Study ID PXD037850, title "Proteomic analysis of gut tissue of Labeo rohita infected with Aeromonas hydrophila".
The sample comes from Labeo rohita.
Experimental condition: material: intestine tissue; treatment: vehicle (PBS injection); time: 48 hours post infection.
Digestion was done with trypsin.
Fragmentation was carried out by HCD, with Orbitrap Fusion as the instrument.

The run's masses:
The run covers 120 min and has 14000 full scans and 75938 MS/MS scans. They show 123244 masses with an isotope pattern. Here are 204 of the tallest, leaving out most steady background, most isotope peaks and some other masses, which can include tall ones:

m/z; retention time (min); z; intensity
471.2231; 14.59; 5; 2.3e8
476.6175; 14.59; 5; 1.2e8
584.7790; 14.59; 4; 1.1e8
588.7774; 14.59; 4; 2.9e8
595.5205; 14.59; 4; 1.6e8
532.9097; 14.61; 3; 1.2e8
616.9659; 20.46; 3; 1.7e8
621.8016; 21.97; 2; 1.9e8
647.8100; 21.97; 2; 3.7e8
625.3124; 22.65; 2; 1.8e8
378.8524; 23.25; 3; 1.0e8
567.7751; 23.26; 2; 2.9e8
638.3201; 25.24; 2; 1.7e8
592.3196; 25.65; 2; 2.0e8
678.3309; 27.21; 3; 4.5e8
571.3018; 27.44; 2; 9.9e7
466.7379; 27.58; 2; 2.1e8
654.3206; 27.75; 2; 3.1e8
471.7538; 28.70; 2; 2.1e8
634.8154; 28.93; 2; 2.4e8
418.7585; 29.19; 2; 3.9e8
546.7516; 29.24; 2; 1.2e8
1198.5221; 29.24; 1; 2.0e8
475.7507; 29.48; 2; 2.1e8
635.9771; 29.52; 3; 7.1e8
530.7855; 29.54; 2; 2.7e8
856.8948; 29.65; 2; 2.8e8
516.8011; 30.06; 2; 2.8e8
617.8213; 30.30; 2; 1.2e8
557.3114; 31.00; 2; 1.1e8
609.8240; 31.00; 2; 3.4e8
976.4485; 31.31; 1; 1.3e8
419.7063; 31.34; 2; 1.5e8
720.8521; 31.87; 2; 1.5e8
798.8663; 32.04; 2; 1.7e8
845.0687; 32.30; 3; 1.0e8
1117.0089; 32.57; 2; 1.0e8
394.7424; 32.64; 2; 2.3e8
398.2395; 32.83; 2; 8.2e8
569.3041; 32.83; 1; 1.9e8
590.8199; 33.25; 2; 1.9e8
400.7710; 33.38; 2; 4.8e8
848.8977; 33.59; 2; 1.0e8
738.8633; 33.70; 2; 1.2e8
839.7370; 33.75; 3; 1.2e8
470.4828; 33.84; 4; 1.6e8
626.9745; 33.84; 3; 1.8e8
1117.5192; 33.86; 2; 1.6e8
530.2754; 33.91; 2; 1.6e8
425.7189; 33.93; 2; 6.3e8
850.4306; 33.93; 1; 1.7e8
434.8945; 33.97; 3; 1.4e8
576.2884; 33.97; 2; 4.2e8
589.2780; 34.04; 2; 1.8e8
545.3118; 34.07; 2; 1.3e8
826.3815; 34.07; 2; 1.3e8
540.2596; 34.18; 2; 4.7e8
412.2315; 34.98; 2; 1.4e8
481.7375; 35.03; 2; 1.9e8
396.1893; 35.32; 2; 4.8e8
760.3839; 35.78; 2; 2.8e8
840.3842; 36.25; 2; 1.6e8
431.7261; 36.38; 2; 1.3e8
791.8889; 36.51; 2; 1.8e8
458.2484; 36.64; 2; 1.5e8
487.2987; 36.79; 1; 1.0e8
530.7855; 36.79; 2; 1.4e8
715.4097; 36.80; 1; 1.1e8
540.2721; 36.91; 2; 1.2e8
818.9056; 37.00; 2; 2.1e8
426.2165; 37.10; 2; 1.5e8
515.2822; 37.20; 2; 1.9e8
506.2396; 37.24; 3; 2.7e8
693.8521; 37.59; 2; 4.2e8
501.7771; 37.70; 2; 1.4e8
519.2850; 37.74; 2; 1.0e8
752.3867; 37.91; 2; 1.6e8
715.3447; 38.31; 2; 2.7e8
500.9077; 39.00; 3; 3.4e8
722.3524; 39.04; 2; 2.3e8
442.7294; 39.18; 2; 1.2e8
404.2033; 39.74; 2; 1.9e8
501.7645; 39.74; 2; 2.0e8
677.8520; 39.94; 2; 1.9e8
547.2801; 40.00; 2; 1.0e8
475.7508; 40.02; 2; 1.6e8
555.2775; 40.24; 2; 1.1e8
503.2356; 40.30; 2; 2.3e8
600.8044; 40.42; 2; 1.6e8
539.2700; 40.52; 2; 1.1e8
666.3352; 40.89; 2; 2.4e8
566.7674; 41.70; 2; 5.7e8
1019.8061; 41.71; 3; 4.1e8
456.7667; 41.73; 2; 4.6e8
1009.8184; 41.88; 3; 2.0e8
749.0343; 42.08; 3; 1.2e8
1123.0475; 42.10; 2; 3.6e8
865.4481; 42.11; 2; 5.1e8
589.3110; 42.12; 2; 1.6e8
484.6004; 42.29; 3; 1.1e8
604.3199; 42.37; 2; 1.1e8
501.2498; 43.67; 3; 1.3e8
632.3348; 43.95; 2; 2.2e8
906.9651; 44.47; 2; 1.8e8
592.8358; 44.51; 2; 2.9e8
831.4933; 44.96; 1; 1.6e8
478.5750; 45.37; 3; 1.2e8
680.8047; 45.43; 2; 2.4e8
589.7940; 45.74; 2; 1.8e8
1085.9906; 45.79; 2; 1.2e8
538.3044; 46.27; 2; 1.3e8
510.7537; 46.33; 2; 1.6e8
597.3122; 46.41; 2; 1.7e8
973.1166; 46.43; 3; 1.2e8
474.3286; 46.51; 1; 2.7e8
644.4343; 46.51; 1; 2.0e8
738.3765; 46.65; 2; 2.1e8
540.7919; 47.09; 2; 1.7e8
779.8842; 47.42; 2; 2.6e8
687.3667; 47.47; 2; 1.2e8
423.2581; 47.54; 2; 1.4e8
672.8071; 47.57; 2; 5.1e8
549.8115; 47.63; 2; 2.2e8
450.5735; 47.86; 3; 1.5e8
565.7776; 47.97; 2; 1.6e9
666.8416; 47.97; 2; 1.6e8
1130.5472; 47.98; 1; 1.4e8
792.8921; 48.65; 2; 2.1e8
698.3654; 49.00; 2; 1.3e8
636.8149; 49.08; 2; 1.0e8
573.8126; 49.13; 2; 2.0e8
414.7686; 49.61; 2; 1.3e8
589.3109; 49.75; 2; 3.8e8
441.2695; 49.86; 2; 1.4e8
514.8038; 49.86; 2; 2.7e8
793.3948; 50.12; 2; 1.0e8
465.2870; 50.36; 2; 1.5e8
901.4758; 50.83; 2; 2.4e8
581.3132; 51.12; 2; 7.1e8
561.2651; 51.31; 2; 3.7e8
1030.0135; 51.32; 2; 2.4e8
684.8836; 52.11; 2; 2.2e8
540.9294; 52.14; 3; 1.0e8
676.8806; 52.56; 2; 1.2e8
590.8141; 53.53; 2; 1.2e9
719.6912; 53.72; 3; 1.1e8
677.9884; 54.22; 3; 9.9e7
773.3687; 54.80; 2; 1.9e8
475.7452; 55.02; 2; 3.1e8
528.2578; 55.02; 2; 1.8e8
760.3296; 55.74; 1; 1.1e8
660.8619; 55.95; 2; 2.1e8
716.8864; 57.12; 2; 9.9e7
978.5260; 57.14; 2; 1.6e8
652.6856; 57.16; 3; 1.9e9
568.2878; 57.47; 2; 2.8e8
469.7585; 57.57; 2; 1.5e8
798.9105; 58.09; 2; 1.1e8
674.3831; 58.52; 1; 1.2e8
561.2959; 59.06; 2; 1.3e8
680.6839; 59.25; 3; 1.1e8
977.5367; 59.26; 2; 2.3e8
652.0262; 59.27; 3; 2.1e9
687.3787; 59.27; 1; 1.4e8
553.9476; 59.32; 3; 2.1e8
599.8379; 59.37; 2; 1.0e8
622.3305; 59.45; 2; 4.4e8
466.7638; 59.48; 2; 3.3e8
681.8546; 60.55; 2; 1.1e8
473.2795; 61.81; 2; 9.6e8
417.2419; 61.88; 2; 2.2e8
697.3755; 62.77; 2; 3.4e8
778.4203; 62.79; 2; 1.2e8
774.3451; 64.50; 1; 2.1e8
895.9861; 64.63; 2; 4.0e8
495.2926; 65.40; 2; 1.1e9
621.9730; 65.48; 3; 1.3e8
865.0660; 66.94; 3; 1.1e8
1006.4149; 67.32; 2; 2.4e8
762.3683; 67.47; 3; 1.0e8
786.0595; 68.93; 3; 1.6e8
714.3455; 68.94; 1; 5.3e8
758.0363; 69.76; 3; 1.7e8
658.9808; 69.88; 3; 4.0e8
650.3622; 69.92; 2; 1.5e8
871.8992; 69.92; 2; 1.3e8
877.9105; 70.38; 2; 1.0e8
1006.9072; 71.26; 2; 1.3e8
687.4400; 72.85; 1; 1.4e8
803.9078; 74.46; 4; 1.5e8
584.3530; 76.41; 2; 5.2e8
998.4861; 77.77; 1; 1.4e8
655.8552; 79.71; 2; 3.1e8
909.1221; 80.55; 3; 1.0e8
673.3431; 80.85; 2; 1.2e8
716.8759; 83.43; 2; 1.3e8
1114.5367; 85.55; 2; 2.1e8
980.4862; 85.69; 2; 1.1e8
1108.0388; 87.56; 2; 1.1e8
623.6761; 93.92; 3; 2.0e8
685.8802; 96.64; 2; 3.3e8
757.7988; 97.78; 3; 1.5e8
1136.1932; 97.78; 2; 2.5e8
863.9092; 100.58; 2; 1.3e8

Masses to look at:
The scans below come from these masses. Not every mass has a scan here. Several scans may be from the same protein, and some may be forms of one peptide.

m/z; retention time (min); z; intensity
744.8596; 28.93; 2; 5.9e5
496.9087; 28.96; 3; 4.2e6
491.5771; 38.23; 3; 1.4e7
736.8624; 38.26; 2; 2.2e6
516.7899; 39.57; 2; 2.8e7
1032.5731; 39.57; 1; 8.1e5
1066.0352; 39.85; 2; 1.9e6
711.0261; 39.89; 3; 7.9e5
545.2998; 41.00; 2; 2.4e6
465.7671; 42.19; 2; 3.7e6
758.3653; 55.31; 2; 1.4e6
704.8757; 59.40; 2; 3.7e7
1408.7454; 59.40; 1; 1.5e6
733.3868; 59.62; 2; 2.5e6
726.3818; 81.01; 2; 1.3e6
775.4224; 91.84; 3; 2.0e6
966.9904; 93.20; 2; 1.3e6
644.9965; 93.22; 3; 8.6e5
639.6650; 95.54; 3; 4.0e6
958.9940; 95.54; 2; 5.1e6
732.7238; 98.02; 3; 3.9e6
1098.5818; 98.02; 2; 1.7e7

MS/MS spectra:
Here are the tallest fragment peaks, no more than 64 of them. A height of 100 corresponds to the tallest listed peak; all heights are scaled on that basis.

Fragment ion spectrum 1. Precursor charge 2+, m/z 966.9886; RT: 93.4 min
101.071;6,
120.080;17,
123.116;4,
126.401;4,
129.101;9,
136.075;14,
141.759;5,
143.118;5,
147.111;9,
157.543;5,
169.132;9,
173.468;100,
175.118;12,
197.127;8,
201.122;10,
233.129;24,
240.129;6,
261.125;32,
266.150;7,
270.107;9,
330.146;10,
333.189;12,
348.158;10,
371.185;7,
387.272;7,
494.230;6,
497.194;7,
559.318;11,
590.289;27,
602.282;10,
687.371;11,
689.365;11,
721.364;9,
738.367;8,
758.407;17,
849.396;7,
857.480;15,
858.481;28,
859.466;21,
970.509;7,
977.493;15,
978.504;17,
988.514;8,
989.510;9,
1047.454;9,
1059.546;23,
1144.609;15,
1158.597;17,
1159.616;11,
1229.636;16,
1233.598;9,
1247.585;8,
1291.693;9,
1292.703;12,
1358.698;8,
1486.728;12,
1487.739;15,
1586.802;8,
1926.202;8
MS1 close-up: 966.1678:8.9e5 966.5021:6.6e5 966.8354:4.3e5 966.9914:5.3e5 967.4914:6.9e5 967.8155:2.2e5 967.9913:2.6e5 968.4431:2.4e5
Peptide call: M(ox)LSVEQAVAEGLVGAEWK (prob. 0.99)
Protein: Epiplakin-like protein (ROHU_003980, A0A498NQT4)
Peak assignments: 147.111: y1; 333.189: y2; 590.289: y5; 689.365: y6; 859.466: y8; 988.514: y9; 1059.546: y10; 1158.597: y11; 1229.636: y12; 1486.728: y14; 261.125: b2; 348.158: b3; 129.101: y1-H2O; 970.509: y9-H2O; 197.127: b2-CH4SO; 330.146: b3-H2O; 233.129: a2; 101.071: Q immonium; 989.510: y9 isotope; 1487.739: y14 isotope
Likely co-fragmented peptide: QAPVSSPAPAAPGDSSALFSSIVAQGDLVR (3+, m/z 965.83): 175.118: y1; 387.272: y3; 559.318: y5; 687.371: y6; 738.367: b8; 758.407: y7; 857.480: y8; 977.493: b11; 1291.693: y12

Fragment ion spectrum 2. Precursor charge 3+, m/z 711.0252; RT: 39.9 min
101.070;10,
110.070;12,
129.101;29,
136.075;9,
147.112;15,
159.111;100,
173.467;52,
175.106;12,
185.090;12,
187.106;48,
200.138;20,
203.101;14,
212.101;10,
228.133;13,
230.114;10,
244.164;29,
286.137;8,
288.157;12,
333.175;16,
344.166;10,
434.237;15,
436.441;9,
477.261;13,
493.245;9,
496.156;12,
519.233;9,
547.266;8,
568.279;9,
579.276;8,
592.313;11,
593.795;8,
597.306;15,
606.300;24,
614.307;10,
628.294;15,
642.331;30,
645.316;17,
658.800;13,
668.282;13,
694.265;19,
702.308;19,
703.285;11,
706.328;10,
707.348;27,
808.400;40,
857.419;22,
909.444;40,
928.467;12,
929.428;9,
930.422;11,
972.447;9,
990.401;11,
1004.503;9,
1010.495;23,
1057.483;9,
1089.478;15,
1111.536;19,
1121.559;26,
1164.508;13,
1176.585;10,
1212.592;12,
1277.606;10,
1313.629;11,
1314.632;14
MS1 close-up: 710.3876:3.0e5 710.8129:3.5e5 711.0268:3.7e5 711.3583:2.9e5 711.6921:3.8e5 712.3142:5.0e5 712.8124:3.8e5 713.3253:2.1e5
Peptide call: SVTSTQTITTTTTTTETTQK (prob. 0.99)
Protein: Epiplakin-like protein (ROHU_003980, A0A498NQT4)
Peak assignments: 147.112: y1; 477.261: y4; 606.300: y5; 707.348: y6; 808.400: y7; 909.444: y8; 1010.495: y9; 1111.536: y10; 1212.592: y11; 1313.629: y12; 187.106: b2; 288.157: b3; 1121.559: b11; 129.101: y1-H2O; 547.266: y10-H2O++; 159.111: a2; 101.070: Q immonium; 1314.632: y12 isotope

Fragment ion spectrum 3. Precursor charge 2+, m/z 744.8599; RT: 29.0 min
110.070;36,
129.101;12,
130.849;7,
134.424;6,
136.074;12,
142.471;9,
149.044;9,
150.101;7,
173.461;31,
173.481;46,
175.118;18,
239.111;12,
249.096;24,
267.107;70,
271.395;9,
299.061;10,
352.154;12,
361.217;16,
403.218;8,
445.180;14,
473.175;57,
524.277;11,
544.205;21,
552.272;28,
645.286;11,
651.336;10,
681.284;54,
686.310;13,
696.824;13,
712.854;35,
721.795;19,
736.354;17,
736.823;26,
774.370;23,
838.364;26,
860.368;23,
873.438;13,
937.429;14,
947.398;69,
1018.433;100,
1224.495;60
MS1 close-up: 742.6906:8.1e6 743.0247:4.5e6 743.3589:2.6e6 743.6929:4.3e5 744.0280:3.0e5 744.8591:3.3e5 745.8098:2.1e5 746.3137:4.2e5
Peptide call: VTVDHVSQM(ox)DSVR (prob. 0.90)
Protein: Epiplakin-like protein (ROHU_003980, A0A498NQT4)
Peak assignments: 175.118: y1; 361.217: y3; 838.364: y7; 937.429: y8; 552.272: b5; 651.336: b6; 774.370: y7-CH4SO; 873.438: y8-CH4SO; 686.310: y12-H2O++; 524.277: a5; 712.854: p-CH4SO++; 110.070: H immonium

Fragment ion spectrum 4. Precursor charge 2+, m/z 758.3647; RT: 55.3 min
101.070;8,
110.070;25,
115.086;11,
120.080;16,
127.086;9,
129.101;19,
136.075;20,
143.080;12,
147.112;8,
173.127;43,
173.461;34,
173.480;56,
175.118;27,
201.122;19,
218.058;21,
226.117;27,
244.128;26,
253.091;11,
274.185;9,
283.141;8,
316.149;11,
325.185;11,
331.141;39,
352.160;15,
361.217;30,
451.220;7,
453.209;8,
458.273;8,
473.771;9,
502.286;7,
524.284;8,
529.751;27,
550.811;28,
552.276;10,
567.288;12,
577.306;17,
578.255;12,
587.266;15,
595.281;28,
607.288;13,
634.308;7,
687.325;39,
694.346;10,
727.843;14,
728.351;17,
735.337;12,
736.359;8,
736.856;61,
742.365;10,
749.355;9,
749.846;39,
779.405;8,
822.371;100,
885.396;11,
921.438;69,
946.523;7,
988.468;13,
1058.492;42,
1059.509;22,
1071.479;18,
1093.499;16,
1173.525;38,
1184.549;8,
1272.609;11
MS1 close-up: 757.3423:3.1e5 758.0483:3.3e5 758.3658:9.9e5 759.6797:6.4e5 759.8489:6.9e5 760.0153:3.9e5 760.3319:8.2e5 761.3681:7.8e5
Peptide call: (carb)-VTVDHVSQMDSVR (prob. 0.85) / another sequence or form (prob. 0.15)
Protein: Epiplakin-like protein (ROHU_003980, A0A498NQT4)
Peak assignments: 175.118: y1; 274.185: y2; 361.217: y3; 607.288: y5; 735.337: y6; 822.371: y7; 921.438: y8; 1058.492: y9; 529.751: y9++; 1173.525: y10; 587.266: y10++; 687.325: y12++; 143.080: b1; 244.128: b2; 595.281: b5; 694.346: b6; 578.255: b10++; 226.117: b2-H2O; 325.185: b3-H2O; 115.086: a1; 567.288: a5; 749.355: p-H2O++; 749.846: p-NH3++; 173.127: internal TV-CO; 201.122: internal TV; 253.091: internal DH; 316.149: internal TVD; 352.160: internal VDH; 453.209: internal TVDH; 101.070: Q immonium; 110.070: H immonium

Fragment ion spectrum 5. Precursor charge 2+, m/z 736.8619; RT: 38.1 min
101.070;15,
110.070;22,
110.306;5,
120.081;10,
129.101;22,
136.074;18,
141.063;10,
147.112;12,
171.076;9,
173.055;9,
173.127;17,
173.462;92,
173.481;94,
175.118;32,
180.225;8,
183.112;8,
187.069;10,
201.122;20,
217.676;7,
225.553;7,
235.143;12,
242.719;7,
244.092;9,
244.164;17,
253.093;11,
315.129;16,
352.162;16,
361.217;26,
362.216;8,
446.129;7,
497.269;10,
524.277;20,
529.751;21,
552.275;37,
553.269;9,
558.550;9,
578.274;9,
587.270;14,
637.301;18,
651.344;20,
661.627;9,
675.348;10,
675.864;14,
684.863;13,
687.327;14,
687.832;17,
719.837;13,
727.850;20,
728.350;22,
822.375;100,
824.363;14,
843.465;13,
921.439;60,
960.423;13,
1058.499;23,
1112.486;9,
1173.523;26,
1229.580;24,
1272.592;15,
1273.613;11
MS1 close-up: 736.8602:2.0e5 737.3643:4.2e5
Relative to scan 3, the neutral mass is about 16.00 Da lighter. The peaks in common include that scan's b5, b6, y1 and y3. Moved by the same mass: scan 3's y7 to 822.375, y8 to 921.439.
Peptide call: VTVDHVSQMDSVR (prob. 0.99)
Protein: Epiplakin-like protein (ROHU_003980, A0A498NQT4)
Peak assignments: 175.118: y1; 361.217: y3; 822.375: y7; 921.439: y8; 1058.499: y9; 529.751: y9++; 1173.523: y10; 587.270: y10++; 1272.592: y11; 687.327: y12++; 201.122: b2; 552.275: b5; 651.344: b6; 1112.486: b10; 183.112: b2-H2O; 173.127: a2; 524.277: a5; 727.850: p-H2O++; 728.350: p-NH3++; 253.093: internal DH; 352.162: internal VDH; 101.070: Q immonium; 110.070: H immonium; 687.832: y12++ isotope

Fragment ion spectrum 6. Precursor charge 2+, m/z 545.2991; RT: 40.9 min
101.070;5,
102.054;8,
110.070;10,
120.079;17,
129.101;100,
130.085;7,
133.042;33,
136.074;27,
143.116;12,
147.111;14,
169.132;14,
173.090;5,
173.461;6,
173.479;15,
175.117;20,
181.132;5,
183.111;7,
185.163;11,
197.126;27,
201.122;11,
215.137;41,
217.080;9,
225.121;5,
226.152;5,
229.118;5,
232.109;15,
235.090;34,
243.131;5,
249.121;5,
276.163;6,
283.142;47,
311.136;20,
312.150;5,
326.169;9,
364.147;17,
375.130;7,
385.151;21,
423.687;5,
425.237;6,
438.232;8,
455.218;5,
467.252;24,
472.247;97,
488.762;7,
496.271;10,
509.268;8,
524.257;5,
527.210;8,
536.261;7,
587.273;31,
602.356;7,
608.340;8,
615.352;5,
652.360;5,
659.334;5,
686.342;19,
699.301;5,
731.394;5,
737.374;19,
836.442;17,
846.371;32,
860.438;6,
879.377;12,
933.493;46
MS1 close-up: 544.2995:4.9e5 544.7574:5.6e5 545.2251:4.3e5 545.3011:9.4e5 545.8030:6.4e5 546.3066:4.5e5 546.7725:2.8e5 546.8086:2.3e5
Peptide call: (cam)-VPVEVAYQK (prob. 0.90)
Protein: Epiplakin-like protein (ROHU_003980, A0A498NQT4)
Peak assignments: 147.111: y1; 438.232: y3; 509.268: y4; 608.340: y5; 737.374: y6; 836.442: y7; 933.493: y8; 467.252: y8++; 652.360: b6; 130.085: y1-NH3; 129.101: a1; 226.152: a2; 326.169: internal PVE; 425.237: internal PVEV; 496.271: internal PVEVA; 659.334: internal PVEVAY; 101.070: Q immonium; 102.054: E immonium; 136.074: Y immonium

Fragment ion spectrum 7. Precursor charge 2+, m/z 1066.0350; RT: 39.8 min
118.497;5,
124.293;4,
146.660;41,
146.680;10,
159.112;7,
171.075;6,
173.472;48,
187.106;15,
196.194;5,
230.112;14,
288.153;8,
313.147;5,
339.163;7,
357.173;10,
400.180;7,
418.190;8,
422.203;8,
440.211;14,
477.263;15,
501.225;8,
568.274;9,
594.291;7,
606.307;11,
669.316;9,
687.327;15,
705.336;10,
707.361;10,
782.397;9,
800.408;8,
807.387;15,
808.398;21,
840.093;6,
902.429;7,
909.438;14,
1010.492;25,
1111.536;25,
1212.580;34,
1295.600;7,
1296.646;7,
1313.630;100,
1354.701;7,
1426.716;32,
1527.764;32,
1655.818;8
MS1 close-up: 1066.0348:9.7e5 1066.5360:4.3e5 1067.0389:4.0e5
The same neutral mass as scan 2, in a different charge state and at about the same time. Recurring here: scan 2's y4, y5, y7, y8, y9, y10, y11 and y12.
Peptide call: SVTSTQTITTTTTTTETTQK (prob. 0.99)
Protein: Epiplakin-like protein (ROHU_003980, A0A498NQT4)
Peak assignments: 477.263: y4; 606.307: y5; 808.398: y7; 909.438: y8; 1010.492: y9; 1111.536: y10; 1212.580: y11; 1313.630: y12; 1426.716: y13; 1527.764: y14; 1655.818: y15; 187.106: b2; 288.153: b3; 705.336: b7; 357.173: b4-H2O; 687.327: b7-H2O; 800.408: b8-H2O; 159.112: a2; 230.112: internal TQ; 418.190: internal TSTQ

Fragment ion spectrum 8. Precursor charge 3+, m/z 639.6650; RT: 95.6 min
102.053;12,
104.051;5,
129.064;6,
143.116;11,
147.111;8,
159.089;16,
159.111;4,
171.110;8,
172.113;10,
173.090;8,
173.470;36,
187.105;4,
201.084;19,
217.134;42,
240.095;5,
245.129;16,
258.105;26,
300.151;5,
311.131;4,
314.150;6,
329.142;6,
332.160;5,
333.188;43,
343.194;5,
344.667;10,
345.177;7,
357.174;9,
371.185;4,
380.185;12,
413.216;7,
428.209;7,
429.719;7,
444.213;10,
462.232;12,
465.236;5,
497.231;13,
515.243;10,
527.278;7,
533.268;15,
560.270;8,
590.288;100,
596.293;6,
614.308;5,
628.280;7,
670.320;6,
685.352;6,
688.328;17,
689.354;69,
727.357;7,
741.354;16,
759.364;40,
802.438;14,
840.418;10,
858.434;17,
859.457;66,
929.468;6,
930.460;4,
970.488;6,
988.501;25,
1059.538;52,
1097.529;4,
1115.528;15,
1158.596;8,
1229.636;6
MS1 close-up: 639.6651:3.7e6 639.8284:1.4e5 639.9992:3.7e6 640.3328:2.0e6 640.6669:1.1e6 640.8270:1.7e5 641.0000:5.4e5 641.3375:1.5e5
Relative to scan 1, the neutral mass is about 15.99 Da lighter. Recurring here: that scan's y2, y5, y6, y8, y9, y10, y11 and y12. Moved by the same mass: scan 1's b2 to 245.129, b3 to 332.160.
Peptide call: MLSVEQAVAEGLVGAEWK (prob. 0.99)
Protein: Epiplakin-like protein (ROHU_003980, A0A498NQT4)
Peak assignments: 147.111: y1; 333.188: y2; 462.232: y3; 533.268: y4; 590.288: y5; 689.354: y6; 345.177: y6++; 802.438: y7; 859.457: y8; 988.501: y9; 1059.538: y10; 1158.596: y11; 1229.636: y12; 245.129: b2; 332.160: b3; 560.270: b5; 688.328: b6; 759.364: b7; 858.434: b8; 929.468: b9; 1115.528: b11; 970.488: y9-H2O; 314.150: b3-H2O; 413.216: b4-H2O; 670.320: b6-H2O; 741.354: b7-H2O; 840.418: b8-H2O; 1097.529: b11-H2O; 217.134: a2; 129.064: internal GA; 143.116: internal AV-CO; 159.111: internal SV-CO; 171.110: internal AV; 173.090: internal AE-CO; 187.105: internal SV; 201.084: internal AE; 240.095: internal EQ-H2O; 258.105: internal EQ; 300.151: internal VAE; 311.131: internal EQA-H2O; 329.142: internal EQA; 357.174: internal VEQ; 428.209: internal VEQA; 102.053: E immonium; 104.051: M immonium; 159.089: W immonium

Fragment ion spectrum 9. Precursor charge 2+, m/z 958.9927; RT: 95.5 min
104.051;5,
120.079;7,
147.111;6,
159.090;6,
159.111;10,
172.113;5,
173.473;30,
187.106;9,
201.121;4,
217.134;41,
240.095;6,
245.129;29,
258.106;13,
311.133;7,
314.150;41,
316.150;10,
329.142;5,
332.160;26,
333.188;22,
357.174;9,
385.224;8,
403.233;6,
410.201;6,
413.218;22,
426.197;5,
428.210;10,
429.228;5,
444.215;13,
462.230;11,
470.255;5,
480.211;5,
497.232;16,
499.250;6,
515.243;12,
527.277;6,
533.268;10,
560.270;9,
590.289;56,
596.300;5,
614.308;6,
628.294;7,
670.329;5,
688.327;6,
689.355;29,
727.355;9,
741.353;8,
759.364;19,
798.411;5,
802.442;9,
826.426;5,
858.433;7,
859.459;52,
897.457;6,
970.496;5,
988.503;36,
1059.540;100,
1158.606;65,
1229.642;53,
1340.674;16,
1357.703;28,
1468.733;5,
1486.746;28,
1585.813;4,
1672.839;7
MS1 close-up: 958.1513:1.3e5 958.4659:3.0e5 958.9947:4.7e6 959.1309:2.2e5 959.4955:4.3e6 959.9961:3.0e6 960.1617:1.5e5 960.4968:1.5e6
Same neutral mass as scan 8, at another charge and at about the same time. Shared peaks include scan 8's y5, y6, y7, y8, y9, y10, y11 and y12.
Peptide call: MLSVEQAVAEGLVGAEWK (prob. 0.99)
Protein: Epiplakin-like protein (ROHU_003980, A0A498NQT4)
Peak assignments: 147.111: y1; 333.188: y2; 462.230: y3; 533.268: y4; 590.289: y5; 689.355: y6; 802.442: y7; 859.459: y8; 988.503: y9; 1059.540: y10; 1158.606: y11; 1229.642: y12; 1357.703: y13; 1486.746: y14; 1585.813: y15; 1672.839: y16; 245.129: b2; 332.160: b3; 560.270: b5; 688.327: b6; 759.364: b7; 858.433: b8; 970.496: y9-H2O; 1340.674: y13-NH3; 1468.733: y14-H2O; 314.150: b3-H2O; 413.218: b4-H2O; 741.353: b7-H2O; 217.134: a2; 159.111: internal SV-CO; 187.106: internal SV; 201.121: internal LS; 240.095: internal EQ-H2O; 258.106: internal EQ; 311.133: internal EQA-H2O; 316.150: internal SVE; 329.142: internal EQA; 357.174: internal VEQ; 428.210: internal VEQA; 429.228: internal LSVE; 104.051: M immonium; 159.090: W immonium

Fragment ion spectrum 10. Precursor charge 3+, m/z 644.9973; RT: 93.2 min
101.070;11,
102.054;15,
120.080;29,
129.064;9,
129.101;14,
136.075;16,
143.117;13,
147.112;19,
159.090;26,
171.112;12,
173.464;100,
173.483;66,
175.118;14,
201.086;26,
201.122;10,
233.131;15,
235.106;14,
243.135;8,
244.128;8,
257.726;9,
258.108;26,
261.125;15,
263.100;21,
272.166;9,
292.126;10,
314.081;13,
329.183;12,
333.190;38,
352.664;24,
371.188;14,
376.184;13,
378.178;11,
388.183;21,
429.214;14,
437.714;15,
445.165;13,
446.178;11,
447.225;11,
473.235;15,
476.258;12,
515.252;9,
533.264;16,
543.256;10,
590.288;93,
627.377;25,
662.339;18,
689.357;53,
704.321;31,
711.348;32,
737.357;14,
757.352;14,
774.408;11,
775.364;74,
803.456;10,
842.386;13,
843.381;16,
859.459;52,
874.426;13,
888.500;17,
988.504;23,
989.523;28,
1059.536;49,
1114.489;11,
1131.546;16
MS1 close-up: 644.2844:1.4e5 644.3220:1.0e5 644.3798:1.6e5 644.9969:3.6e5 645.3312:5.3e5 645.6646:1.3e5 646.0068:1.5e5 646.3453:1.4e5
The same neutral mass as scan 1, at another charge and at about the same time. The peaks in common include scan 1's b2, y1, y2, y5, y6, y8, y9 and y10.
Peptide call: M(ox)LSVEQAVAEGLVGAEWK (prob. 0.99)
Protein: Epiplakin-like protein (ROHU_003980, A0A498NQT4)
Peak assignments: 147.112: y1; 333.190: y2; 533.264: y4; 590.288: y5; 689.357: y6; 859.459: y8; 988.504: y9; 1059.536: y10; 261.125: b2; 447.225: b4; 704.321: b6; 775.364: b7; 874.426: b8; 129.101: y1-H2O; 515.252: y4-H2O; 429.214: b4-H2O; 757.352: b7-H2O; 1114.489: b11-NH3; 233.131: a2; 129.064: internal GA; 143.117: internal AV-CO; 171.112: internal AV; 201.086: internal AE; 201.122: internal LS; 258.108: internal EQ; 371.188: internal AVAE; 101.070: Q immonium; 102.054: E immonium; 159.090: W immonium

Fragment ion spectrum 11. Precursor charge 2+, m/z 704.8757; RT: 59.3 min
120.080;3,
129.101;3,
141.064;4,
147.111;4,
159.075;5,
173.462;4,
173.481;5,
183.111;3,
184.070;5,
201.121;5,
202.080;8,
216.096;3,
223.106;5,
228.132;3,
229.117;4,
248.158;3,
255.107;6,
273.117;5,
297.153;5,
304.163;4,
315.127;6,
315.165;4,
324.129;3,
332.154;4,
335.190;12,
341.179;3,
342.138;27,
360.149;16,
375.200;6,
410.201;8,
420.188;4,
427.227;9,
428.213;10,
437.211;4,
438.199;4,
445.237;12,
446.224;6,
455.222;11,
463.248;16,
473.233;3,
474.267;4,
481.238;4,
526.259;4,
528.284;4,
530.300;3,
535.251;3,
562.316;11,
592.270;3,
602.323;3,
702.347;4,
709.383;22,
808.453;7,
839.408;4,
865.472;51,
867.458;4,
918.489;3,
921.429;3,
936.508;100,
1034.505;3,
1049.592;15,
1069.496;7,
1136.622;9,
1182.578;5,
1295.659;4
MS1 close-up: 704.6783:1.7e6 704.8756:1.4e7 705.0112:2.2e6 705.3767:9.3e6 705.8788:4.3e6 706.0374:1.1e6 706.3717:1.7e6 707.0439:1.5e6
Peptide call: GTNSIAGVFVQSTK (prob. 0.99)
Protein: Epiplakin-like protein (ROHU_003980, A0A498NQT4)
Peak assignments: 147.111: y1; 248.158: y2; 335.190: y3; 463.248: y4; 562.316: y5; 709.383: y6; 808.453: y7; 865.472: y8; 936.508: y9; 1049.592: y10; 1136.622: y11; 159.075: b2; 273.117: b3; 360.149: b4; 473.233: b5; 129.101: y1-H2O; 445.237: y4-H2O; 446.224: y4-NH3; 141.064: b2-H2O; 255.107: b3-H2O; 342.138: b4-H2O; 455.222: b5-H2O; 526.259: b6-H2O; 332.154: a4; 183.111: internal SI-H2O; 184.070: internal NS-H2O; 201.121: internal SI; 202.080: internal NS; 216.096: internal TN; 228.132: internal VQ; 297.153: internal NSI-H2O; 304.163: internal GVF; 315.165: internal NSI; 375.200: internal FVQ; 474.267: internal VFVQ; 120.080: F immonium

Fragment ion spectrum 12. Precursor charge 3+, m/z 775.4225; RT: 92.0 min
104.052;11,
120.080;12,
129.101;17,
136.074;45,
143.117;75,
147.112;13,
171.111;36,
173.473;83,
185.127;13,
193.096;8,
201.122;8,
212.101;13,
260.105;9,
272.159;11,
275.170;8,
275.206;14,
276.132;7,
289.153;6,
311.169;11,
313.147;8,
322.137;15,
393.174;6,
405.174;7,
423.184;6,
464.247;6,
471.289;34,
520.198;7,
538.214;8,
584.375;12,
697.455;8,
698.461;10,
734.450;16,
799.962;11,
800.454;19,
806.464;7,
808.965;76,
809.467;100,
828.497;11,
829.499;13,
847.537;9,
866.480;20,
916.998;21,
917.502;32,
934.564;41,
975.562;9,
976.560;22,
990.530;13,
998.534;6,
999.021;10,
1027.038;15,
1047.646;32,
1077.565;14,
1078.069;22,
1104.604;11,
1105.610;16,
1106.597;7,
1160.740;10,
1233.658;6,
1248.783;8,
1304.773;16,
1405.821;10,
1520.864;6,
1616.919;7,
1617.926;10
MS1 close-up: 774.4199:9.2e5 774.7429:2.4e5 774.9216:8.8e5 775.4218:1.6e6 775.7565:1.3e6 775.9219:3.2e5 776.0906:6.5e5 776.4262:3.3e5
Peptide call: AVTGYTDPNTGSIISLFQALKK (prob. 0.99)
Protein: Epiplakin-like protein (ROHU_003980, A0A498NQT4)
Peak assignments: 147.112: y1; 275.206: y2; 734.450: y6; 847.537: y7; 934.564: y8; 1047.646: y9; 1160.740: y10; 1304.773: y12; 1405.821: y13; 1616.919: y15; 808.965: y15++; 866.480: y16++; 916.998: y17++; 998.534: y18++; 1027.038: y19++; 1077.565: y20++; 171.111: b2; 272.159: b3; 129.101: y1-H2O; 799.962: y15-H2O++; 800.454: y15-NH3++; 311.169: b4-H2O; 143.117: a2; 201.122: internal VT; 212.101: internal PN; 276.132: internal FQ; 313.147: internal PNT; 322.137: internal TGY; 423.184: internal TGYT; 120.080: F immonium; 136.074: Y immonium; 809.467: y15++ isotope; 917.502: y17++ isotope; 1078.069: y20++ isotope; 1617.926: y15 isotope
Likely co-fragmented peptide: LAMQEFMILPVGAK (2+, m/z 774.42): 185.127: b2; 275.170: y3; 471.289: y5; 584.375: y6; 697.455: y7; 828.497: y8; 975.562: y9; 1104.604: y10

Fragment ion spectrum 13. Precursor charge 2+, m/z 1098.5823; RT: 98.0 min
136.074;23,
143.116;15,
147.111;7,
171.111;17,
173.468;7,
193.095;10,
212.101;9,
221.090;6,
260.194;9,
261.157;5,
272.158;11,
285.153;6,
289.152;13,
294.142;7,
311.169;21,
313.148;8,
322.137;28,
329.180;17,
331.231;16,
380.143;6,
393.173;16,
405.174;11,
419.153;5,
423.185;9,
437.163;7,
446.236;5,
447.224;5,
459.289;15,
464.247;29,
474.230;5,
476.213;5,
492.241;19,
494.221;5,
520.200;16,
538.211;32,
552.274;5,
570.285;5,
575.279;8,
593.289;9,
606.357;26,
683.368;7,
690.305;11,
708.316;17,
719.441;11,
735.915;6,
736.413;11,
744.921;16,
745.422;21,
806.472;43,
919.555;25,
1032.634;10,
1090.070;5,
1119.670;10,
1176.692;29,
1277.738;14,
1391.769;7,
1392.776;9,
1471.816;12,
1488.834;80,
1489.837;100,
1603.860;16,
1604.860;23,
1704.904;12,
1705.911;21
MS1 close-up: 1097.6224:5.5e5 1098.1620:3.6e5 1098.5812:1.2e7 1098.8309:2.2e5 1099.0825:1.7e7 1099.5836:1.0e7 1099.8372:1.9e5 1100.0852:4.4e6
Compared with scan 12, the neutral mass is about 128.10 Da lighter. Shared peaks include scan 12's b2, b3 and y1. Moved by the same mass: that scan's y6 to 606.357 (y5 here), y7 to 719.441 (y6 here), y8 to 806.472 (y7 here), y9 to 919.555 (y8 here), y10 to 1032.634 (y9 here).
Peptide call: AVTGYTDPNTGSIISLFQALK (prob. 0.99)
Protein: Epiplakin-like protein (ROHU_003980, A0A498NQT4)
Peak assignments: 147.111: y1; 260.194: y2; 331.231: y3; 459.289: y4; 606.357: y5; 719.441: y6; 806.472: y7; 919.555: y8; 1032.634: y9; 1119.670: y10; 1176.692: y11; 1277.738: y12; 1391.769: y13; 1488.834: y14; 744.921: y14++; 1603.860: y15; 1704.904: y16; 171.111: b2; 272.158: b3; 329.180: b4; 492.241: b5; 593.289: b6; 708.316: b7; 1471.816: y14-NH3; 735.915: y14-H2O++; 736.413: y14-NH3++; 311.169: b4-H2O; 474.230: b5-H2O; 575.279: b6-H2O; 690.305: b7-H2O; 143.116: a2; 464.247: a5; 1090.070: p-NH3++; 193.095: internal GY-CO; 212.101: internal PN; 221.090: internal GY; 261.157: internal LF; 313.148: internal PNT; 322.137: internal TGY; 380.143: internal YTD; 423.185: internal TGYT; 437.163: internal GYTD; 570.285: internal PNTGSI; 136.074: Y immonium; 745.422: y14++ isotope; 1392.776: y13 isotope; 1489.837: y14 isotope; 1604.860: y15 isotope; 1705.911: y16 isotope

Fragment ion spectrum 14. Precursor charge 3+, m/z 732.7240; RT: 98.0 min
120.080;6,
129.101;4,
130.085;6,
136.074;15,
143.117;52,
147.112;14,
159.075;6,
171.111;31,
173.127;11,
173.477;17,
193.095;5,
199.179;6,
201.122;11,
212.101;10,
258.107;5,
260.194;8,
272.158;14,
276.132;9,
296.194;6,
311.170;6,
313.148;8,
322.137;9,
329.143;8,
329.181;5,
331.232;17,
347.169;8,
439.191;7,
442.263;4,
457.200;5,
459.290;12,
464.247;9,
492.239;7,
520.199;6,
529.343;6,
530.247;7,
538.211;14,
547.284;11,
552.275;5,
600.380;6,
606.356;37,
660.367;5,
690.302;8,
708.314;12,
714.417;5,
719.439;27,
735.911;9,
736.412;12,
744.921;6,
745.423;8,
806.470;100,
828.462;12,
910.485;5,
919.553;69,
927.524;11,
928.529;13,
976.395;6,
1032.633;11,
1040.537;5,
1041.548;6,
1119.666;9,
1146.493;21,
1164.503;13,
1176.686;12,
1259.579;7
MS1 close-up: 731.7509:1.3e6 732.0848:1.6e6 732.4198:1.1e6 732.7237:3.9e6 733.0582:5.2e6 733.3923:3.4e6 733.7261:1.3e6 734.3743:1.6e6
Same neutral mass as scan 13, at another charge and at about the same time. Recurring here: that scan's y5, y6, y7, y8, y9, y10, y11 and y14++.
Peptide call: AVTGYTDPNTGSIISLFQALK (prob. 0.99)
Protein: Epiplakin-like protein (ROHU_003980, A0A498NQT4)
Peak assignments: 147.112: y1; 260.194: y2; 331.232: y3; 459.290: y4; 606.356: y5; 719.439: y6; 806.470: y7; 919.553: y8; 1032.633: y9; 1119.666: y10; 1176.686: y11; 744.921: y14++; 171.111: b2; 272.158: b3; 329.181: b4; 492.239: b5; 708.314: b7; 1164.503: b12; 129.101: y1-H2O; 130.085: y1-NH3; 442.263: y4-NH3; 735.911: y14-H2O++; 736.412: y14-NH3++; 311.170: b4-H2O; 690.302: b7-H2O; 1146.493: b12-H2O; 1259.579: b13-H2O; 143.117: a2; 464.247: a5; 159.075: internal TG; 173.127: internal VT-CO; 201.122: internal VT; 212.101: internal PN; 276.132: internal FQ; 313.148: internal PNT; 322.137: internal TGY; 347.169: internal FQA; 457.200: internal PNTGS; 120.080: F immonium; 136.074: Y immonium; 745.423: y14++ isotope

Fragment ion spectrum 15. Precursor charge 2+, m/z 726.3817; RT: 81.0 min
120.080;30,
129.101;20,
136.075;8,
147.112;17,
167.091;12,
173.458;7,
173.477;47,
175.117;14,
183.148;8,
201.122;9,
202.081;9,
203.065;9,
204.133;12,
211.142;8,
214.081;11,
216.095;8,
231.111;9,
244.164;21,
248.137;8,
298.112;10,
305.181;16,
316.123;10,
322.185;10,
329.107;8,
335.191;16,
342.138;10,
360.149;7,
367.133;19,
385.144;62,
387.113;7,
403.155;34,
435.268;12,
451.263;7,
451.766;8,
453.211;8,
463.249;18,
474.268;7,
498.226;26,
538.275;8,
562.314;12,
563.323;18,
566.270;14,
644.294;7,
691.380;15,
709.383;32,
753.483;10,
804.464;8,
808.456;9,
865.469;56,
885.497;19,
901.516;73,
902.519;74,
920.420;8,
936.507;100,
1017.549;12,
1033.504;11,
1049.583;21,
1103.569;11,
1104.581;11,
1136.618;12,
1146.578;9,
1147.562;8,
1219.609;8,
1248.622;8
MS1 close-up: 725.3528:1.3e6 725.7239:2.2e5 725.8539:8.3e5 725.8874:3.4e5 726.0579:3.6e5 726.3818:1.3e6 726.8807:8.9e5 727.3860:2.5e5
Compared with scan 11, the neutral mass is about 43.01 Da heavier. Shared peaks include that scan's y4, y5, y6, y7, y8, y9, y10 and y11. Moved by the same mass: that scan's b2 to 202.081, b3 to 316.123, b4 to 403.155.
Peptide call: (carb)-GTNSIAGVFVQSTK (prob. 0.85) / another sequence or form (prob. 0.15)
Protein: Epiplakin-like protein (ROHU_003980, A0A498NQT4)
Peak assignments: 147.112: y1; 335.191: y3; 463.249: y4; 562.314: y5; 709.383: y6; 808.456: y7; 865.469: y8; 936.507: y9; 1049.583: y10; 1136.618: y11; 202.081: b2; 316.123: b3; 403.155: b4; 644.294: b7; 129.101: y1-H2O; 298.112: b3-H2O; 385.144: b4-H2O; 498.226: b5-H2O; 201.122: internal SI; 216.095: internal TN; 474.268: internal VFVQ; 120.080: F immonium

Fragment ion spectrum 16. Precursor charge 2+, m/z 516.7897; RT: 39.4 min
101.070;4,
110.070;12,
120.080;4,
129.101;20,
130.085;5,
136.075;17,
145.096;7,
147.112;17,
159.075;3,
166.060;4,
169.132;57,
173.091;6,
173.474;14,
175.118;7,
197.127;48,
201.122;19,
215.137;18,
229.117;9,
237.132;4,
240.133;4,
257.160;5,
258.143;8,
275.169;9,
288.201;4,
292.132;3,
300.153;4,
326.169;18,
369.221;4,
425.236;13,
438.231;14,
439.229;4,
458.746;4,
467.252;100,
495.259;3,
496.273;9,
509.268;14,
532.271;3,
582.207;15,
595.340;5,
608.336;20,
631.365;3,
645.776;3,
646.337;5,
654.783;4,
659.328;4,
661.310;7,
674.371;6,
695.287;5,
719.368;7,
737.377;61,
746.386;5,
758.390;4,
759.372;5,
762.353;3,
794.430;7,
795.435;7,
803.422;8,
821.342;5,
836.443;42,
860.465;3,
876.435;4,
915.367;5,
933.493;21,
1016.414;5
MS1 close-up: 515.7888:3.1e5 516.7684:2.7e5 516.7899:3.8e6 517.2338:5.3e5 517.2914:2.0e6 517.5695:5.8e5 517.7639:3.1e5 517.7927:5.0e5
Relative to scan 6, this peptide measures about 57.02 Da lighter. Recurring here: that scan's y1, y3, y4, y5, y6, y7, y8 and y8++. Moved by the same mass: that scan's b6 to 595.340.
Peptide call: VPVEVAYQK (prob. 0.99)
Protein: Epiplakin-like protein (ROHU_003980, A0A498NQT4)
Peak assignments: 147.112: y1; 275.169: y2; 438.231: y3; 509.268: y4; 608.336: y5; 737.377: y6; 836.443: y7; 933.493: y8; 467.252: y8++; 197.127: b2; 425.236: b4; 595.340: b6; 129.101: y1-H2O; 130.085: y1-NH3; 257.160: y2-H2O; 258.143: y2-NH3; 719.368: y6-H2O; 169.132: a2; 201.122: internal VE-CO; 229.117: internal VE; 300.153: internal EVA; 326.169: internal PVE; 496.273: internal PVEVA; 101.070: Q immonium; 136.075: Y immonium

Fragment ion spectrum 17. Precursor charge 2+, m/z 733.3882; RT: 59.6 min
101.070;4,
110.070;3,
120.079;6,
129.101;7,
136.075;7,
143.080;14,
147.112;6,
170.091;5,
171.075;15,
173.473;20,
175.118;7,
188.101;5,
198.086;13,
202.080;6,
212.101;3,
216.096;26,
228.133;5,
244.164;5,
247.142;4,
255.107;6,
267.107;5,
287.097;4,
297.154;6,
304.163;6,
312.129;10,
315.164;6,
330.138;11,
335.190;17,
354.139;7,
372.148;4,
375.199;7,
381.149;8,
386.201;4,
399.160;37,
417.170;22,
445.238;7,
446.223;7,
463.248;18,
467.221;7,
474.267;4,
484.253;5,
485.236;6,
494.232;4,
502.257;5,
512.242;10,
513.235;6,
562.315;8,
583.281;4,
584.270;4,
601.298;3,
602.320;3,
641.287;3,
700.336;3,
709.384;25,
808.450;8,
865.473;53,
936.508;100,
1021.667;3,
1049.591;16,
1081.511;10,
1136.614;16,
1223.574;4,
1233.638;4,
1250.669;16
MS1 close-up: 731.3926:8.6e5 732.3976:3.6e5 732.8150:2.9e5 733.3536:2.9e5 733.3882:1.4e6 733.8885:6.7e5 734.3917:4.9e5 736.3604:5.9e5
Relative to scan 11, this peptide measures about 57.02 Da heavier. The peaks in common include scan 11's y4, y5, y6, y7, y8, y9, y10 and y11. Shifted by that mass: that scan's b2 to 216.096, b3 to 330.138, b4 to 417.170.
Peptide call: (cam)-GTNSIAGVFVQSTK (prob. 0.55) / another sequence or form (prob. 0.45)
Protein: Epiplakin-like protein (ROHU_003980, A0A498NQT4), if the peptide is right
Peak assignments: 147.112: y1; 335.190: y3; 463.248: y4; 562.315: y5; 709.384: y6; 808.450: y7; 865.473: y8; 936.508: y9; 1049.591: y10; 1136.614: y11; 1250.669: y12; 216.096: b2; 330.138: b3; 417.170: b4; 129.101: y1-H2O; 445.238: y4-H2O; 446.223: y4-NH3; 1233.638: y12-NH3; 198.086: b2-H2O; 312.129: b3-H2O; 399.160: b4-H2O; 512.242: b5-H2O; 583.281: b6-H2O; 641.287: b7-NH3; 188.101: a2; 202.080: internal NS; 228.133: internal VQ; 247.142: internal VF; 297.154: internal NSI-H2O; 304.163: internal GVF; 315.164: internal NSI; 375.199: internal FVQ; 386.201: internal NSIA; 474.267: internal VFVQ; 101.070: Q immonium; 120.079: F immonium

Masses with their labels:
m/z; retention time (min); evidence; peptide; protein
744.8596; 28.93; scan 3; VTVDHVSQM(ox)DSVR; Epiplakin-like protein (A0A498NQT4)
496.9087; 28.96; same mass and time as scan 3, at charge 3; VTVDHVSQM(ox)DSVR; Epiplakin-like protein (A0A498NQT4)
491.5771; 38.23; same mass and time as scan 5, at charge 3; VTVDHVSQMDSVR; Epiplakin-like protein (A0A498NQT4)
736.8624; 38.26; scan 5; VTVDHVSQMDSVR; Epiplakin-like protein (A0A498NQT4)
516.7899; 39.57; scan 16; VPVEVAYQK; Epiplakin-like protein (A0A498NQT4)
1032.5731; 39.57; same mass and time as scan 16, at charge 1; VPVEVAYQK; Epiplakin-like protein (A0A498NQT4)
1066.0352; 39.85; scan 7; SVTSTQTITTTTTTTETTQK; Epiplakin-like protein (A0A498NQT4)
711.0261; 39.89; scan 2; SVTSTQTITTTTTTTETTQK; Epiplakin-like protein (A0A498NQT4)
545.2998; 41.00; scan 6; (cam)-VPVEVAYQK; Epiplakin-like protein (A0A498NQT4)
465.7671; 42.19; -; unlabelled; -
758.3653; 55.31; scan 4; (carb)-VTVDHVSQMDSVR; Epiplakin-like protein (A0A498NQT4)
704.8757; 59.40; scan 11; GTNSIAGVFVQSTK; Epiplakin-like protein (A0A498NQT4)
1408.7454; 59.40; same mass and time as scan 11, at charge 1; GTNSIAGVFVQSTK; Epiplakin-like protein (A0A498NQT4)
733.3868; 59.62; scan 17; (cam)-GTNSIAGVFVQSTK (uncertain); Epiplakin-like protein (A0A498NQT4), if the peptide is right
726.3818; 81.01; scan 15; (carb)-GTNSIAGVFVQSTK; Epiplakin-like protein (A0A498NQT4)
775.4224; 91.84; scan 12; AVTGYTDPNTGSIISLFQALKK; Epiplakin-like protein (A0A498NQT4)
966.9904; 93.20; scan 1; M(ox)LSVEQAVAEGLVGAEWK; Epiplakin-like protein (A0A498NQT4)
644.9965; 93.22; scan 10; M(ox)LSVEQAVAEGLVGAEWK; Epiplakin-like protein (A0A498NQT4)
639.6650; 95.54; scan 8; MLSVEQAVAEGLVGAEWK; Epiplakin-like protein (A0A498NQT4)
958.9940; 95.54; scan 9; MLSVEQAVAEGLVGAEWK; Epiplakin-like protein (A0A498NQT4)
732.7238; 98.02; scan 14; AVTGYTDPNTGSIISLFQALK; Epiplakin-like protein (A0A498NQT4)
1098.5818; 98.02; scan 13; AVTGYTDPNTGSIISLFQALK; Epiplakin-like protein (A0A498NQT4)

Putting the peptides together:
- Scans 1, 2, 3, 4, 5, 6, 7, 8, 9, 10, 11, 12, 13, 14, 15 and 16: 7 peptides of Epiplakin-like protein (ROHU_003980, A0A498NQT4). These scans cover residues 1878-1890, 1895-1908, 1948-1965, 1974-1995, 2025-2033 and 2503-2522 of its 3008 residues. Scan 17 may belong here too.